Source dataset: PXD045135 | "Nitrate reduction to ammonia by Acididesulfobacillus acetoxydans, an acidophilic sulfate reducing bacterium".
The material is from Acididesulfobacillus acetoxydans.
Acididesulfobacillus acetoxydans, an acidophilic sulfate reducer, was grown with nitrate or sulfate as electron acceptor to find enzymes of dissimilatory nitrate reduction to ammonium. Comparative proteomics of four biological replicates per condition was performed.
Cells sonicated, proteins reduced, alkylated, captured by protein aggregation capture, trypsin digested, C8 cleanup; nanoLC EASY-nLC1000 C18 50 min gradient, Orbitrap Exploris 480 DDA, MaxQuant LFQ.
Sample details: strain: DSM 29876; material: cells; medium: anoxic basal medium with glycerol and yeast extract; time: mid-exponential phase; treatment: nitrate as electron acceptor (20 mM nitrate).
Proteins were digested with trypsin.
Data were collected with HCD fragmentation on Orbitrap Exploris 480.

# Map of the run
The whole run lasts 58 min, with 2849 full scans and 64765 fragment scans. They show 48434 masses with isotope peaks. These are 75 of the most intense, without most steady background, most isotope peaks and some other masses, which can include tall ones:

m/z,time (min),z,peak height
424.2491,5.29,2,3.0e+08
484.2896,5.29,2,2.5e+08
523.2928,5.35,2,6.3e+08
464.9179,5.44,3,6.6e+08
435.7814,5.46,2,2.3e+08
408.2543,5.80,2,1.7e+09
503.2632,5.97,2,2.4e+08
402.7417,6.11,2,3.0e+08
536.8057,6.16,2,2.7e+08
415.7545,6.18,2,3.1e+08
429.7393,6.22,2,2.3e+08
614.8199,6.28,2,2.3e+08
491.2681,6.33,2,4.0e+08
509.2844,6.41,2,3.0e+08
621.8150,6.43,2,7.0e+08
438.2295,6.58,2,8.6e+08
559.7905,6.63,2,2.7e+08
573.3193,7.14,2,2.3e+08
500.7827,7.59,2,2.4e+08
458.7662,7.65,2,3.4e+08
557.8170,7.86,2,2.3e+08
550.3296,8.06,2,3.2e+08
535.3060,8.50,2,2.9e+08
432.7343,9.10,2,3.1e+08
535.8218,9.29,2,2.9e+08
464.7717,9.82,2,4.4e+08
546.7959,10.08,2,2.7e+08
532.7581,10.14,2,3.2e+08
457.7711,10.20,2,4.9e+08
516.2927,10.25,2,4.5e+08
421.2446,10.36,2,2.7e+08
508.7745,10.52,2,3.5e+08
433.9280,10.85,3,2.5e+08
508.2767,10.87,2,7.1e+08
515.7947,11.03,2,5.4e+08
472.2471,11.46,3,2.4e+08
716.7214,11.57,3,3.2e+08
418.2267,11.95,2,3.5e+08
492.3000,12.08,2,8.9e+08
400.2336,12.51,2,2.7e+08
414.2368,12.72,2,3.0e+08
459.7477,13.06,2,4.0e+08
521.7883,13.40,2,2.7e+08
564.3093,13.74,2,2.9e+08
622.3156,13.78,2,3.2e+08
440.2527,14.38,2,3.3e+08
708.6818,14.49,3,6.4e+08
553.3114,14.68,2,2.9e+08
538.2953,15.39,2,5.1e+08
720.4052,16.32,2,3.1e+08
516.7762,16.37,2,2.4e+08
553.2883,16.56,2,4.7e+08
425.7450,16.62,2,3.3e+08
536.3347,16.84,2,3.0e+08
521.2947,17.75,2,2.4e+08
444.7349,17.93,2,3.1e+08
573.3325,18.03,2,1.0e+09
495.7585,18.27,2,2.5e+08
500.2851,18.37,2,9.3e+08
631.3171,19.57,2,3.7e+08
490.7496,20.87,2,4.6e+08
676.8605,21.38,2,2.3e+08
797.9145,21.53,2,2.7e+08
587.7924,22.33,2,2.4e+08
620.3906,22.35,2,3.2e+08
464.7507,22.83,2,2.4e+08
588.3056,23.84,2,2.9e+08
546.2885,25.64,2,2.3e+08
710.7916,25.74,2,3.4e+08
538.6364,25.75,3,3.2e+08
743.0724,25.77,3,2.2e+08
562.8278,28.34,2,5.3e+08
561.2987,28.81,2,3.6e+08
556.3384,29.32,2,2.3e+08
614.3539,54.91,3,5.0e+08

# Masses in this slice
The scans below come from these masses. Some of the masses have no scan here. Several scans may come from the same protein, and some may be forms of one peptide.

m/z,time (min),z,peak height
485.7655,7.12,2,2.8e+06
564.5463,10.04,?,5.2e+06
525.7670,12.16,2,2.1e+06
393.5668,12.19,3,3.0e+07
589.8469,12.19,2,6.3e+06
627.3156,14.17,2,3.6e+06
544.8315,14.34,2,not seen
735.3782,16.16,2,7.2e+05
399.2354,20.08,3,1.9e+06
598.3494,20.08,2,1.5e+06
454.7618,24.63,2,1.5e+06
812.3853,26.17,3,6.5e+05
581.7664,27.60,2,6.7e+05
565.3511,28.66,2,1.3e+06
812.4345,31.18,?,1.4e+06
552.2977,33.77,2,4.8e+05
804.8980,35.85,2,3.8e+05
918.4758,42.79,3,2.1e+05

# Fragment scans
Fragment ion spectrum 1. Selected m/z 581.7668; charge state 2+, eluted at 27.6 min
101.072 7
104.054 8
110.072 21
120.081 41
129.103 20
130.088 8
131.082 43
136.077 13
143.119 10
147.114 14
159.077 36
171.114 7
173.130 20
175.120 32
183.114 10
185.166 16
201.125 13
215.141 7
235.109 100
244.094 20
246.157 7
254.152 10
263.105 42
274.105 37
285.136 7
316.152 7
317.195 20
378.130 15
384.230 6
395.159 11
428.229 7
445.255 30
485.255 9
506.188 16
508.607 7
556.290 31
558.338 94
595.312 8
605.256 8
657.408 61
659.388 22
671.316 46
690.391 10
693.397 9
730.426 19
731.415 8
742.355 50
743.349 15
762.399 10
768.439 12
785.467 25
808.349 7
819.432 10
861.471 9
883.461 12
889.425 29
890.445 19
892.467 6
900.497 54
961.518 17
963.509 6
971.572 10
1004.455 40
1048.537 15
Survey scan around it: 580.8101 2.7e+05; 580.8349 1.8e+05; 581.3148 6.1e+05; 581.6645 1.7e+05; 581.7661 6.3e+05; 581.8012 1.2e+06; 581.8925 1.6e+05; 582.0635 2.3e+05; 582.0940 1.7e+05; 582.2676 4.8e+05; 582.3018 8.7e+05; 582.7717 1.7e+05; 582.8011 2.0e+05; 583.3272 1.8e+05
Interpreted peaks:
* 175.120 = y1 +R
* 485.255 = y3 +YF
* 556.290 = y4 +A
* 671.316 = y5 +D
* 742.355 = y6 +A
* 889.425 = y7 +F
* 1004.455 = y8 +D
* 159.077 = b2 +SA
* 274.105 = b3 +D
* 131.082 = a2
* 120.081 = imm. F
* 136.077 = imm. Y
Best candidate: SADFADAYFR (confidence 99%)
Protein: Molybdopterin oxidoreductase Fe4S4 domain protein (DEACI_0402, A0A8S0Y1P8)
Probable second peptide in the scan: DFDQVLQAAR/2 at m/z 581.80, with y2 246.157, b2 263.105, y3 317.195, b3 378.130, y4 445.255, b4 506.188, y5 558.338, b5 605.256, y6 657.408, y7 785.467, y8 900.497

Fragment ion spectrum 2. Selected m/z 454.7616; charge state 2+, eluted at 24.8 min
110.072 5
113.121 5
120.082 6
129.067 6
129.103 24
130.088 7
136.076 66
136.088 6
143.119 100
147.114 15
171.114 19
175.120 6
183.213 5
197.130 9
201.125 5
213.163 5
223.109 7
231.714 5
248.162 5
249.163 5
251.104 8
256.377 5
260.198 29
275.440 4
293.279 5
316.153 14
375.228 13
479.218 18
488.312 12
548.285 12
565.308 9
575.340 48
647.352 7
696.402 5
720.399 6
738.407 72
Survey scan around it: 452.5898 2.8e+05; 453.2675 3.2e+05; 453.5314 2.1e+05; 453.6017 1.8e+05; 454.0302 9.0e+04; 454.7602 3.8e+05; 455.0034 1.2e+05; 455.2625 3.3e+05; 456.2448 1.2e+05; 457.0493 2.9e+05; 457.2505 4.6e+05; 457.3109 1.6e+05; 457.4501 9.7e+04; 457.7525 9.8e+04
Interpreted peaks:
* 147.114 = y1 +K
* 260.198 = y2 +L
* 375.228 = y3 +D
* 488.312 = y4 +I
* 575.340 = y5 +S
* 738.407 = y6 +Y
* 171.114 = b2 +GL
* 129.103 = y1-H2O
* 130.088 = y1-NH3
* 720.399 = y6-H2O
* 143.119 = a2
* 201.125 = internal-SI
* 223.109 = internal-YS-CO
* 251.104 = internal-YS
* 316.153 = internal-SID
* 479.218 = internal-YSID
* 136.076 = imm. Y
Best candidate: GLYSIDLK (confidence 99%)
Protein: Cobalamin biosynthesis protein CbiG (DEACI_2576, A0A8S0Y3B3)

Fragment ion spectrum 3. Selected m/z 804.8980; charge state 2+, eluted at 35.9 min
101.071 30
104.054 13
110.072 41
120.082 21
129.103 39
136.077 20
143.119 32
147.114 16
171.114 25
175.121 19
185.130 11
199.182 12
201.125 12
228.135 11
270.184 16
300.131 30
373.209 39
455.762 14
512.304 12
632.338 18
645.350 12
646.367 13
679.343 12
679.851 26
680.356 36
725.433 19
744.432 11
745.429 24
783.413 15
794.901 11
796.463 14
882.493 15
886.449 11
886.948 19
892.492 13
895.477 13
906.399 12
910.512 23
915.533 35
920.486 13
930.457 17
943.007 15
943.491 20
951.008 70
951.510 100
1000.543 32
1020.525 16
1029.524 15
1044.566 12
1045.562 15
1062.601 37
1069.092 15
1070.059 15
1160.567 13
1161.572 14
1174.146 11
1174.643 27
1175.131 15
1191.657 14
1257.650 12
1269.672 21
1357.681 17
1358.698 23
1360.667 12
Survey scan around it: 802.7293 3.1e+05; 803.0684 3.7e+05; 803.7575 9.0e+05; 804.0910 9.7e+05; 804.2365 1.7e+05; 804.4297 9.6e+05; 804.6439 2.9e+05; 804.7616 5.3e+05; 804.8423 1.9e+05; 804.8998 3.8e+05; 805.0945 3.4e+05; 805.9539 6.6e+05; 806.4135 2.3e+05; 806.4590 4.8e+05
Interpreted peaks:
* 175.121 = y1 +R
* 632.338 = y6
* 745.429 = y7 +I
* 373.209 = y7++
* 915.533 = y9 +GL
* 1062.601 = y10 +F
* 1191.657 = y11 +E
* 1044.566 = y10-H2O
* 1045.562 = y10-NH3
* 120.082 = imm. F
Best candidate: SDNTEFGLISDVVGR (confidence 75%)
Protein: DNA mismatch repair protein MutL (mutL, A0A8S0Y3C2), if the peptide is right
Probable second peptide in the scan: VRDLLQANIMDIVNKAEDPEK/3 at m/z 804.43, with y1 147.114, b6 725.433, b8 910.512, y8 930.457, y9 1029.524, b11 1269.672

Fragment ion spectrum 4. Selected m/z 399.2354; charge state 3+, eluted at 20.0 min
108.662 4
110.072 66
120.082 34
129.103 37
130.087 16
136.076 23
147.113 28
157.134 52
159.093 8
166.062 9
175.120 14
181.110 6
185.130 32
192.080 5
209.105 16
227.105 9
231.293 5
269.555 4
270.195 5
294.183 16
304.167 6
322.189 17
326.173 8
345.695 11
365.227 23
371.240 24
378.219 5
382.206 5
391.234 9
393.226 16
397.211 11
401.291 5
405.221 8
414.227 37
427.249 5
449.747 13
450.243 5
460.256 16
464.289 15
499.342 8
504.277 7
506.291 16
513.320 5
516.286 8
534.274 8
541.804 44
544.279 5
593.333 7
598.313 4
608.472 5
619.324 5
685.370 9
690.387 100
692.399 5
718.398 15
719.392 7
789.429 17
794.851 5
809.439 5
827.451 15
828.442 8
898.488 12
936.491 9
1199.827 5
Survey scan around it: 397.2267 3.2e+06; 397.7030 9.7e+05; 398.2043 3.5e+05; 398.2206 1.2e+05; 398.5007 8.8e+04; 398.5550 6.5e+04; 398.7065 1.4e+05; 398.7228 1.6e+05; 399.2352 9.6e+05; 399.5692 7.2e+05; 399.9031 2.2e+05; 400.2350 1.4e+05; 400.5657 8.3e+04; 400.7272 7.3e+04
Interpreted peaks:
* 147.113 = y1 +K
* 294.183 = y2 +F
* 365.227 = y3 +A
* 464.289 = y4 +V
* 593.333 = y5 +E
* 690.387 = y6 +P
* 345.695 = y6++
* 827.451 = y7 +H
* 414.227 = y7++
* 898.488 = y8 +A
* 449.747 = y8++
* 506.291 = y9++ +L
* 541.804 = y10++ +A
* 185.130 = b2 +IA
* 129.103 = y1-H2O
* 130.087 = y1-NH3
* 809.439 = y7-H2O
* 405.221 = y7-H2O++
* 516.286 = b10-H2O++
* 157.134 = a2
* 393.226 = precursor-H2O+++
* 181.110 = internal-AH-CO
* 209.105 = internal-AH
* 227.105 = internal-PE
* 322.189 = internal-LAH
* 326.173 = internal-PEV
* 397.211 = internal-PEVA
* 544.279 = internal-PEVAF
* 110.072 = imm. H
* 120.082 = imm. F
Best candidate: IALAHPEVAFK (confidence 99%)
Protein: DNA mismatch repair protein MutL (mutL, A0A8S0Y3C2)

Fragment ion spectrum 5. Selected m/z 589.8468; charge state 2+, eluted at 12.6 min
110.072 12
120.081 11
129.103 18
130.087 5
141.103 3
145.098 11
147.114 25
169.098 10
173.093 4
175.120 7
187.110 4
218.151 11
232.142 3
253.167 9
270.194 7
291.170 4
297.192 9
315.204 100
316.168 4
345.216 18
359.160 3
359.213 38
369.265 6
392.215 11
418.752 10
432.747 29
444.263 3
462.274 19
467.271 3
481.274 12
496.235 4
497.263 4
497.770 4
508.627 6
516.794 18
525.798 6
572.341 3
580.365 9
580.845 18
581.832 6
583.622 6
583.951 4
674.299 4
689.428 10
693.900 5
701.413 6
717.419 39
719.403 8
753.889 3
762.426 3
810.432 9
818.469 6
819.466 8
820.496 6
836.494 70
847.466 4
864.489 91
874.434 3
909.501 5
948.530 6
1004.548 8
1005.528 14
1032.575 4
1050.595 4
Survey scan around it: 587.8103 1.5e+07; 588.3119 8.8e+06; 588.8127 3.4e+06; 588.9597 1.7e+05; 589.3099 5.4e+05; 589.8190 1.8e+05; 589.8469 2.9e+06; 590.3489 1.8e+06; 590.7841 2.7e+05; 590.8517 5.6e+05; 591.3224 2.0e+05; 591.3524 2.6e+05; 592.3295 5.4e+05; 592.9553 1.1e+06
Interpreted peaks:
* 147.114 = y1 +K
* 218.151 = y2 +A
* 315.204 = y3 +P
* 462.274 = y4 +F
* 810.432 = y8
* 909.501 = y9 +V
* 270.194 = b2 +IR
* 369.265 = b3 +V
* 580.365 = b6 +PGG
* 717.419 = b7 +H
* 359.213 = b7++
* 864.489 = b8 +F
* 432.747 = b8++
* 481.274 = b9++ +P
* 1032.575 = b10 +A
* 516.794 = b10++
* 129.103 = y1-H2O
* 130.087 = y1-NH3
* 297.192 = y3-H2O
* 444.263 = y4-H2O
* 253.167 = b2-NH3
* 847.466 = b8-NH3
* 689.428 = a7
* 836.494 = a8
* 580.845 = precursor-H2O++
* 141.103 = internal-PA-CO
* 169.098 = internal-PA
* 316.168 = internal-FPA
* 496.235 = internal-PGGHF
* 110.072 = imm. H
* 120.081 = imm. F
Best candidate: IRVPGGHFPAK (confidence 99%)
Protein: Sulfite reductase (NADPH) (DEACI_4027, A0A8S0WRB9)

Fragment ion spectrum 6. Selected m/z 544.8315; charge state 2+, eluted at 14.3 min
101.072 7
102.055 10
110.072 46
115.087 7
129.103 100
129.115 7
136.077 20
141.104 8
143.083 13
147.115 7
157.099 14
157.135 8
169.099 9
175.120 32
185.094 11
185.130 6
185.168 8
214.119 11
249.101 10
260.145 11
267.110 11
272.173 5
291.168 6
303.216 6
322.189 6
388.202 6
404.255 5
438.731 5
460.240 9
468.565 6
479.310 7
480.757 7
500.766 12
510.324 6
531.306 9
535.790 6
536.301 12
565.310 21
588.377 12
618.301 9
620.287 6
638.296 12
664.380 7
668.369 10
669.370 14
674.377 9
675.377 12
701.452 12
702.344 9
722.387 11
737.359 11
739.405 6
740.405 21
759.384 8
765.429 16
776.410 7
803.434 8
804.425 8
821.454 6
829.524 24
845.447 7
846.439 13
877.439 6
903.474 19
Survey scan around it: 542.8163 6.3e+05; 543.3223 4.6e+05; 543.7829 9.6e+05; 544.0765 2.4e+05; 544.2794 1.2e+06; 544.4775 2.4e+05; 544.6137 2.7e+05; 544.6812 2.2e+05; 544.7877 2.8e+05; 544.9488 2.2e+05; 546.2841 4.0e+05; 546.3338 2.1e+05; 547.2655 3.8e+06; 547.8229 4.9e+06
Interpreted peaks:
* 147.115 = y1 +K
* 291.168 = y3 +SG
* 404.255 = y4 +I
* 588.377 = y6 +AI
* 701.452 = y7 +I
* 829.524 = y8 +Q
* 479.310 = y9++ +K
* 260.145 = b2 +MK
* 388.202 = b3 +Q
* 129.103 = y1-H2O
* 101.072 = imm. Q
Best candidate: MKQIAIISGK (confidence 90%)
Protein: CobQ/CobB/MinD/ParA nucleotide binding domain protein (DEACI_1027, A0A8S0WM81)

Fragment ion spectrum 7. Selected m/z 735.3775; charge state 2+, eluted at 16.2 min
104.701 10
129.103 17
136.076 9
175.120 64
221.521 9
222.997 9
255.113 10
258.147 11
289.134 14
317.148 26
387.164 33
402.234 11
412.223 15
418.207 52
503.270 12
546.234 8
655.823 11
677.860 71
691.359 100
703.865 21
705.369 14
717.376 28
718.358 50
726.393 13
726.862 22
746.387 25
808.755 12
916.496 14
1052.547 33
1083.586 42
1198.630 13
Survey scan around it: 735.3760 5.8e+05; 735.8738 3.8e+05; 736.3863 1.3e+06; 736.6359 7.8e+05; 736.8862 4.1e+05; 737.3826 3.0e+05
Interpreted peaks:
* 175.120 = y1 +R
* 418.207 = y4 +EGG
* 1083.586 = y11
* 677.860 = y13++ +RD
* 387.164 = b3 +DRD
* 1052.547 = b10
* 255.113 = b2-NH3
* 726.862 = precursor-NH3++
Best candidate: DRDPAVLVADEGGR (confidence 90%)
Protein: Cobalamin biosynthesis protein CbiG (DEACI_2576, A0A8S0Y3B3)

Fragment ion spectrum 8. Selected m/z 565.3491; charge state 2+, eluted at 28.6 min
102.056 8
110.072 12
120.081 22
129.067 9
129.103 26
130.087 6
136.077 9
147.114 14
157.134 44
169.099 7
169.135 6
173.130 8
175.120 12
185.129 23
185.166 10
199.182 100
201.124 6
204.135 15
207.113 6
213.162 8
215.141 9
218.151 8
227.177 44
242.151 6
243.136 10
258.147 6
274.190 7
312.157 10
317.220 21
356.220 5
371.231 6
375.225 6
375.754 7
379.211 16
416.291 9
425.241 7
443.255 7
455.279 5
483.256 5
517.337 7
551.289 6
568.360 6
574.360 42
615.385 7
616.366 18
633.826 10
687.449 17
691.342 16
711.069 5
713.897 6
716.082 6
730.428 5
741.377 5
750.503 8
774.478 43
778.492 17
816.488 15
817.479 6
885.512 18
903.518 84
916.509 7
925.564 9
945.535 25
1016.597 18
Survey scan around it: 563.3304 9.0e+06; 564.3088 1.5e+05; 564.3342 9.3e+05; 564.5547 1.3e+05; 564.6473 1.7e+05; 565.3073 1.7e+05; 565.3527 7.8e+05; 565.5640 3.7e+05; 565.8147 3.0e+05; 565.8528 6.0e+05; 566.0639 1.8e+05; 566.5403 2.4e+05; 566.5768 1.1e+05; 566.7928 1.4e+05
Interpreted peaks:
* 147.114 = y1 +K
* 204.135 = y2 +G
* 317.220 = y3 +L
* 416.291 = y4 +V
* 517.337 = y5 +T
* 574.360 = y6 +G
* 687.449 = y7 +I
* 774.478 = y8 +S
* 903.518 = y9 +E
* 1016.597 = y10 +L
* 227.177 = b2 +LL
* 356.220 = b3 +E
* 443.255 = b4 +S
* 129.103 = y1-H2O
* 130.087 = y1-NH3
* 885.512 = y9-H2O
* 425.241 = b4-H2O
* 199.182 = a2
* 173.130 = internal-SI-CO
* 185.166 = internal-VL-CO
* 201.124 = internal-SI
* 213.162 = internal-VL
* 215.141 = internal-LE-CO
* 243.136 = internal-LE
* 258.147 = internal-SIG
* 371.231 = internal-IGTV
* 102.056 = imm. E
Best candidate: LLESIGTVLGK (confidence 99%)
Protein: DNA mismatch repair protein MutL (mutL, A0A8S0Y3C2)

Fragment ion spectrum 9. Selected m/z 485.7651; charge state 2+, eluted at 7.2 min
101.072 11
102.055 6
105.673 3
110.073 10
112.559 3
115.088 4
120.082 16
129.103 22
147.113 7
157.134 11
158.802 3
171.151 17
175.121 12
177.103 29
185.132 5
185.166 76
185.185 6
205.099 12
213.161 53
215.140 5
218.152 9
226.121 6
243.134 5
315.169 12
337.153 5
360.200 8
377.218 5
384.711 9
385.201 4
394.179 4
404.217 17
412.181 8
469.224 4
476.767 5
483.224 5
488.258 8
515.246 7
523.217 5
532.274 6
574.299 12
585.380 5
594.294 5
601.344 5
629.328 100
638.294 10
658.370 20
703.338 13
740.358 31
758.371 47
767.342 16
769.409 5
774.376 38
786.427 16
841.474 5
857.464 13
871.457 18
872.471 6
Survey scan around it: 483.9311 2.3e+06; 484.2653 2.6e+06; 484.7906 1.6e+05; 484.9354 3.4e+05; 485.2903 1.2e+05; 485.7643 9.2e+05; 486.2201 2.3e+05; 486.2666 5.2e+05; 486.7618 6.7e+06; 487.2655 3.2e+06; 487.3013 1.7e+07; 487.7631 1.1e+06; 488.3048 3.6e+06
Interpreted peaks:
* 147.113 = y1 +K
* 218.152 = y2 +A
* 404.217 = y4 +GE
* 532.274 = y5 +Q
* 629.328 = y6 +P
* 315.169 = y6++
* 758.371 = y7 +E
* 871.457 = y8 +L
* 213.161 = b2 +VL
* 129.103 = y1-H2O
* 515.246 = y5-NH3
* 740.358 = y7-H2O
* 185.166 = a2
* 215.140 = internal-LE-CO
* 226.121 = internal-PQ
* 243.134 = internal-LE
* 483.224 = internal-PQGEA
* 101.072 = imm. Q
* 102.055 = imm. E
Best candidate: VLEPQGEAK (confidence 99%)
Protein: Molybdopterin oxidoreductase Fe4S4 domain protein (DEACI_0402, A0A8S0Y1P8)

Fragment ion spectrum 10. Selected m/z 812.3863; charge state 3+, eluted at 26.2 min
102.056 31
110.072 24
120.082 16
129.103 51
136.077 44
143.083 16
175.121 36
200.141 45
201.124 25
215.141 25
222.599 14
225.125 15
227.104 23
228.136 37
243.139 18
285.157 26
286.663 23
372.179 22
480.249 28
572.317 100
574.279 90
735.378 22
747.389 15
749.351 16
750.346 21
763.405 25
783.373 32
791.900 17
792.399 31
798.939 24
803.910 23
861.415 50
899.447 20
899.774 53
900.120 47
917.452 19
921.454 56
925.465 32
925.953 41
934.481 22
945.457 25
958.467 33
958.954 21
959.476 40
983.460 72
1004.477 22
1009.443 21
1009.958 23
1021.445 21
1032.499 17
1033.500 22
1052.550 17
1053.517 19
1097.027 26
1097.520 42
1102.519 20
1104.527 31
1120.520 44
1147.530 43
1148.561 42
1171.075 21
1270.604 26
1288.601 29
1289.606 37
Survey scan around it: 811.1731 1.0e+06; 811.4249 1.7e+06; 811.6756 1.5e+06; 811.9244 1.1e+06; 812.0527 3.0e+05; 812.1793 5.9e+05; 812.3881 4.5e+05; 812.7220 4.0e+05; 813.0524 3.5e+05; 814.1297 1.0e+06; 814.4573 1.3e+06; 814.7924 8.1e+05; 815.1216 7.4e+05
Interpreted peaks:
* 175.121 = y1 +R
* 572.317 = y6
* 286.663 = y6++
* 735.378 = y7 +Y
* 792.399 = y8 +G
* 921.454 = y9 +E
* 1147.530 = y11 +PE
* 574.279 = y11++
* 783.373 = y15++
* 861.415 = y17++ +GV
* 1032.499 = y20++ +VDQ
* 1097.027 = y21++ +E
* 243.139 = b2 +EL
* 372.179 = b3 +E
* 1021.445 = b9
* 1120.520 = b10 +V
* 1288.601 = b12 +PA
* 225.125 = b2-H2O
* 1102.519 = b10-H2O
* 1270.604 = b12-H2O
* 102.056 = a1
* 215.141 = a2
* 143.083 = internal-AA
* 227.104 = internal-PE
* 285.157 = internal-QGV
* 136.077 = imm. Y
* 1097.520 = y21++ isotope
* 1289.606 = b12 isotope
Best candidate: ELEVDQGVEVPAPEEGYPAAGTR with a sodium ion in place of a proton (+21.982 Da) (unlocalised) (confidence 90%)
Protein: Sulfite reductase (NADPH) (DEACI_4027, A0A8S0WRB9)

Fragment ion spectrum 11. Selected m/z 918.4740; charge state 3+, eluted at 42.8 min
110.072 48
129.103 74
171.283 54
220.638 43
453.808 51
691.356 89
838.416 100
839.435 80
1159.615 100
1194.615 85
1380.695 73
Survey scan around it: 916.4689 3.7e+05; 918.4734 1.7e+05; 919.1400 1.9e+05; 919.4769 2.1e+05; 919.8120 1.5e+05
Interpreted peaks:
* 691.356 = y6
* 838.416 = y7 +F
* 1380.695 = y12
Best candidate: VSFDEIGAPVGTTVSVENLFYNAPAR (confidence 60%)
Protein: DNA mismatch repair protein MutL (mutL, A0A8S0Y3C2), if the peptide is right

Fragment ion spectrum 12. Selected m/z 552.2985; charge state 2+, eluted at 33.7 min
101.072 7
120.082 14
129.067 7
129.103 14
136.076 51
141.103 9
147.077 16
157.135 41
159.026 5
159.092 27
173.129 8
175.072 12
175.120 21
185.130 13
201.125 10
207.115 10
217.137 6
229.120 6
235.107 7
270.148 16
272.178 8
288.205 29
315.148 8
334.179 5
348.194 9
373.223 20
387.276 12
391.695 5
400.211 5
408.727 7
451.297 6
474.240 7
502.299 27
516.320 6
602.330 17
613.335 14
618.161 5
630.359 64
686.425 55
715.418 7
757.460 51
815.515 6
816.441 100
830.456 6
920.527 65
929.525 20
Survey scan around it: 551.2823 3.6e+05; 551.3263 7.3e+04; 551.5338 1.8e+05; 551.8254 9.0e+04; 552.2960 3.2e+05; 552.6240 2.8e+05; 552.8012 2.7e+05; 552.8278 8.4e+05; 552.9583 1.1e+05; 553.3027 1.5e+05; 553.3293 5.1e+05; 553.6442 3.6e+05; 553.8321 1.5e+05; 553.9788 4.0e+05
Interpreted peaks:
* 175.120 = y1 +R
* 387.276 = y3 +LV
* 502.299 = y4 +D
* 630.359 = y5 +Q
* 816.441 = y6 +W
* 408.727 = y6++
* 929.525 = y7 +L
* 175.072 = b2 +SS
* 474.240 = b4 +LW
* 613.335 = y5-NH3
* 400.211 = y6-NH3++
* 270.148 = b3-H2O
* 147.077 = a2
* 173.129 = internal-SL-CO
* 201.125 = internal-SL
* 229.120 = internal-DL
* 315.148 = internal-WQ
* 101.072 = imm. Q
* 159.092 = imm. W
Best candidate: SSLWQDLVR (confidence 99%)
Protein: Molybdopterin oxidoreductase Fe4S4 domain protein (DEACI_0402, A0A8S0Y1P8)
Probable second peptide in the scan: AIYAGLLDLR/2 at m/z 552.83, with b2 185.130, y2 288.205, b3 348.194, y4 516.320, y6 686.425, y7 757.460, y8 920.527

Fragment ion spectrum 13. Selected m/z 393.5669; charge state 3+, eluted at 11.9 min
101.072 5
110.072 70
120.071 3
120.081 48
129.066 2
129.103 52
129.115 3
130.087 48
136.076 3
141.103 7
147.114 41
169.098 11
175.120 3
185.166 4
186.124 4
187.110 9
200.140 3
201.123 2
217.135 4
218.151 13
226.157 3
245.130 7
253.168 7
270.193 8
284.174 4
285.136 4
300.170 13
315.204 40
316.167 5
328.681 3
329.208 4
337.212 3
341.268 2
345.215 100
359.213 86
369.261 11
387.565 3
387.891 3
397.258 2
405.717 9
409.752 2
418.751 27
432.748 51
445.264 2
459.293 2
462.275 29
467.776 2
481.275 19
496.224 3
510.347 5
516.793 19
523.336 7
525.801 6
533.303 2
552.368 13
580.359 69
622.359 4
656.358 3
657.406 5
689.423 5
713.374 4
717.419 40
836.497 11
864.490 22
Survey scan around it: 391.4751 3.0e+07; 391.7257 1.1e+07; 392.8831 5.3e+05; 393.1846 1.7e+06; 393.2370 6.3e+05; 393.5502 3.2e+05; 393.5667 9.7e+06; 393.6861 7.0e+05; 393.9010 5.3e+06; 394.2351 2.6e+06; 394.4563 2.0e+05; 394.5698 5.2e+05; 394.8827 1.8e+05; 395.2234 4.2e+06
Same neutral mass as scan 5, in a different charge state. The peaks in common include scan 5's b8, b8++, b9++, b10++, y1, y2, y3 and y4.
Interpreted peaks:
* 147.114 = y1 +K
* 218.151 = y2 +A
* 315.204 = y3 +P
* 462.275 = y4 +F
* 300.170 = y5++ +H
* 656.358 = y6 +G
* 328.681 = y6++
* 713.374 = y7 +G
* 405.717 = y8++ +P
* 533.303 = y10++ +RV
* 270.193 = b2 +IR
* 369.261 = b3 +V
* 523.336 = b5 +PG
* 580.359 = b6 +G
* 717.419 = b7 +H
* 359.213 = b7++
* 864.490 = b8 +F
* 432.748 = b8++
* 481.275 = b9++ +P
* 516.793 = b10++ +A
* 129.103 = y1-H2O
* 130.087 = y1-NH3
* 200.140 = y2-H2O
* 201.123 = y2-NH3
* 253.168 = b2-NH3
* 341.268 = a3
* 552.368 = a6
* 689.423 = a7
* 836.497 = a8
* 387.565 = precursor-H2O+++
* 387.891 = precursor-NH3+++
* 141.103 = internal-PA-CO
* 169.098 = internal-PA
* 217.135 = internal-FP-CO
* 245.130 = internal-FP
* 285.136 = internal-HF
* 316.167 = internal-FPA
* 110.072 = imm. H
* 120.081 = imm. F
* 129.115 = imm. R
Best candidate: IRVPGGHFPAK (confidence 99%)
Protein: Sulfite reductase (NADPH) (DEACI_4027, A0A8S0WRB9)

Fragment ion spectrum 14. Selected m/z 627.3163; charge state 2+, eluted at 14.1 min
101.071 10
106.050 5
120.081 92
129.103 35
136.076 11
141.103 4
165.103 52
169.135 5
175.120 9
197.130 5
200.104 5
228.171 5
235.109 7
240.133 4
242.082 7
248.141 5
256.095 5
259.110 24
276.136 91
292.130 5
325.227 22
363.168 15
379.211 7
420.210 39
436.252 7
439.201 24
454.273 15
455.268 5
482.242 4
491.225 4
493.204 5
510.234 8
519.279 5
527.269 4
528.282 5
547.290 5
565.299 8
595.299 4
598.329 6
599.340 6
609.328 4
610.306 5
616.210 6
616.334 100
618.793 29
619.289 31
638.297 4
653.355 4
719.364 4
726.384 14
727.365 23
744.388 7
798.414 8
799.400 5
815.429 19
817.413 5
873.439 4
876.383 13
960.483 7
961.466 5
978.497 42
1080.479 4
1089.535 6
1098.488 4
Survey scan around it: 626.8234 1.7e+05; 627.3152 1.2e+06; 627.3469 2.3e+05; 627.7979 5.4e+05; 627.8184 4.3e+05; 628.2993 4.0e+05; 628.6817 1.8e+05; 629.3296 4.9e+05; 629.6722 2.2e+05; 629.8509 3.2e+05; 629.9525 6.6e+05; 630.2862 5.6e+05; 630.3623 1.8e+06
Interpreted peaks:
* 106.050 = y1 +S
* 420.210 = y4 +KEG
* 519.279 = y5 +V
* 616.334 = y6 +P
* 744.388 = y7 +Q
* 815.429 = y8 +A
* 978.497 = y9 +Y
* 276.136 = b2 +FQ
* 439.201 = b3 +Y
* 510.234 = b4 +A
* 638.297 = b5 +Q
* 598.329 = y6-H2O
* 726.384 = y7-H2O
* 727.365 = y7-NH3
* 960.483 = y9-H2O
* 961.466 = y9-NH3
* 1089.535 = y10-NH3
* 259.110 = b2-NH3
* 248.141 = a2
* 482.242 = a4
* 610.306 = a5
* 169.135 = internal-PV-CO
* 197.130 = internal-PV
* 200.104 = internal-AQ
* 228.171 = internal-VK
* 235.109 = internal-YA
* 292.130 = internal-QY
* 325.227 = internal-PVK
* 363.168 = internal-QYA
* 491.225 = internal-QYAQ
* 101.071 = imm. Q
* 120.081 = imm. F
* 136.076 = imm. Y
Best candidate: FQYAQPVKEGS (confidence 99%)
Protein: DUF881 domain-containing protein (DEACI_0545, A0A8S0WVW5)

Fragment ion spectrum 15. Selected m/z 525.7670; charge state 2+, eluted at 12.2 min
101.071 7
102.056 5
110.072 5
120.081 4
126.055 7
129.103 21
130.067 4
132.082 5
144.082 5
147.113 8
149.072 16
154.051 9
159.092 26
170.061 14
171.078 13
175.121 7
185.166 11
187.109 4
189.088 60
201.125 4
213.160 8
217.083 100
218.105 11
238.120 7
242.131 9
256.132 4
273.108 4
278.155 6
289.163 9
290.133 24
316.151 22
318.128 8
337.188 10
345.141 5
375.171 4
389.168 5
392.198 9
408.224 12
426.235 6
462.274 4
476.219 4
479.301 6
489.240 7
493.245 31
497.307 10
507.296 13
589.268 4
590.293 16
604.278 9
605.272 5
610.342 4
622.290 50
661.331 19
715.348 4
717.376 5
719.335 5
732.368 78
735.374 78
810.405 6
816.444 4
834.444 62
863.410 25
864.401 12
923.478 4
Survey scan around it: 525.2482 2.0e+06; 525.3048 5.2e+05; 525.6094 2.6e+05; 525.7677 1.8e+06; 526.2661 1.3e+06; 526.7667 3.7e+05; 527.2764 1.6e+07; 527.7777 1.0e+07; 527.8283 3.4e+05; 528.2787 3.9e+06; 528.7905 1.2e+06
Interpreted peaks:
* 147.113 = y1 +K
* 278.155 = y2 +M
* 392.198 = y3 +N
* 493.245 = y4 +T
* 622.290 = y5 +E
* 735.374 = y6 +L
* 834.444 = y7 +V
* 217.083 = b2 +SE
* 316.151 = b3 +V
* 129.103 = y1-H2O
* 375.171 = y3-NH3
* 476.219 = y4-NH3
* 238.120 = y4-H2O++
* 604.278 = y5-H2O
* 189.088 = a2
* 185.166 = internal-VL-CO
* 213.160 = internal-VL
* 345.141 = internal-ETN
* 102.056 = imm. E
Best candidate: SEVLETNMK (confidence 99%)
Protein: DUF4446 family protein (DEACI_0440, A0A8S0WVR8)
Probable second peptide in the scan: WMAATAENR/2 at m/z 525.25, with y1 175.121, y2 289.163, b2 318.128, b3 389.168, y5 590.293, y6 661.331, y7 732.368, y8 863.410

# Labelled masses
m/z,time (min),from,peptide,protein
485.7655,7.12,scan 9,VLEPQGEAK,Molybdopterin oxidoreductase Fe4S4 domain protein (A0A8S0Y1P8)
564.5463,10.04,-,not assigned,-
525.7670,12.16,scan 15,SEVLETNMK,DUF4446 family protein (A0A8S0WVR8)
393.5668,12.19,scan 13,IRVPGGHFPAK,Sulfite reductase (NADPH) (A0A8S0WRB9)
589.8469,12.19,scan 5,IRVPGGHFPAK,Sulfite reductase (NADPH) (A0A8S0WRB9)
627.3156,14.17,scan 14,FQYAQPVKEGS,DUF881 domain-containing protein (A0A8S0WVW5)
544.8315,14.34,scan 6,MKQIAIISGK,CobQ/CobB/MinD/ParA nucleotide binding domain protein (A0A8S0WM81)
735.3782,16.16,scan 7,DRDPAVLVADEGGR,Cobalamin biosynthesis protein CbiG (A0A8S0Y3B3)
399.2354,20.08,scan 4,IALAHPEVAFK,mutL
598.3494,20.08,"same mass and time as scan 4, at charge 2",IALAHPEVAFK,mutL
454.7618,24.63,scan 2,GLYSIDLK,Cobalamin biosynthesis protein CbiG (A0A8S0Y3B3)
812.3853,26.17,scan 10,"ELEVDQGVEVPAPEEGYPAAGTR and a sodium ion in place of a proton (+21.982 Da), position not fixed by the fragments",Sulfite reductase (NADPH) (A0A8S0WRB9)
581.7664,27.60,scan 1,SADFADAYFR,Molybdopterin oxidoreductase Fe4S4 domain protein (A0A8S0Y1P8)
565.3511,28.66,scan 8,LLESIGTVLGK,mutL
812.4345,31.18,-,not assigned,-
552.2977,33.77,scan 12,SSLWQDLVR,Molybdopterin oxidoreductase Fe4S4 domain protein (A0A8S0Y1P8)
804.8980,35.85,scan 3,SDNTEFGLISDVVGR (uncertain),"mutL, if the peptide is right"
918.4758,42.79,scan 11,VSFDEIGAPVGTTVSVENLFYNAPAR (uncertain),"mutL, if the peptide is right"

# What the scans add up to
- Scans 1, 9 and 12: 3 peptides of Molybdopterin oxidoreductase Fe4S4 domain protein (DEACI_0402, A0A8S0Y1P8). These scans cover residues 150-158, 200-209 and 437-445 of its 666 residues.
- Scans 2 and 7: 2 peptides of Cobalamin biosynthesis protein CbiG (DEACI_2576, A0A8S0Y3B3). These scans cover residues 83-96 and 339-346 of its 440 residues.
- Scans 4 and 8: 2 peptides of DNA mismatch repair protein MutL (mutL, A0A8S0Y3C2). These scans cover residues 179-189 and 206-216 of its 642 residues. Scans 3 and 11 may belong here too.
- Scans 5, 10 and 13: 2 peptides of Sulfite reductase (NADPH) (DEACI_4027, A0A8S0WRB9). These scans cover residues 26-36 and 84-106 of its 335 residues.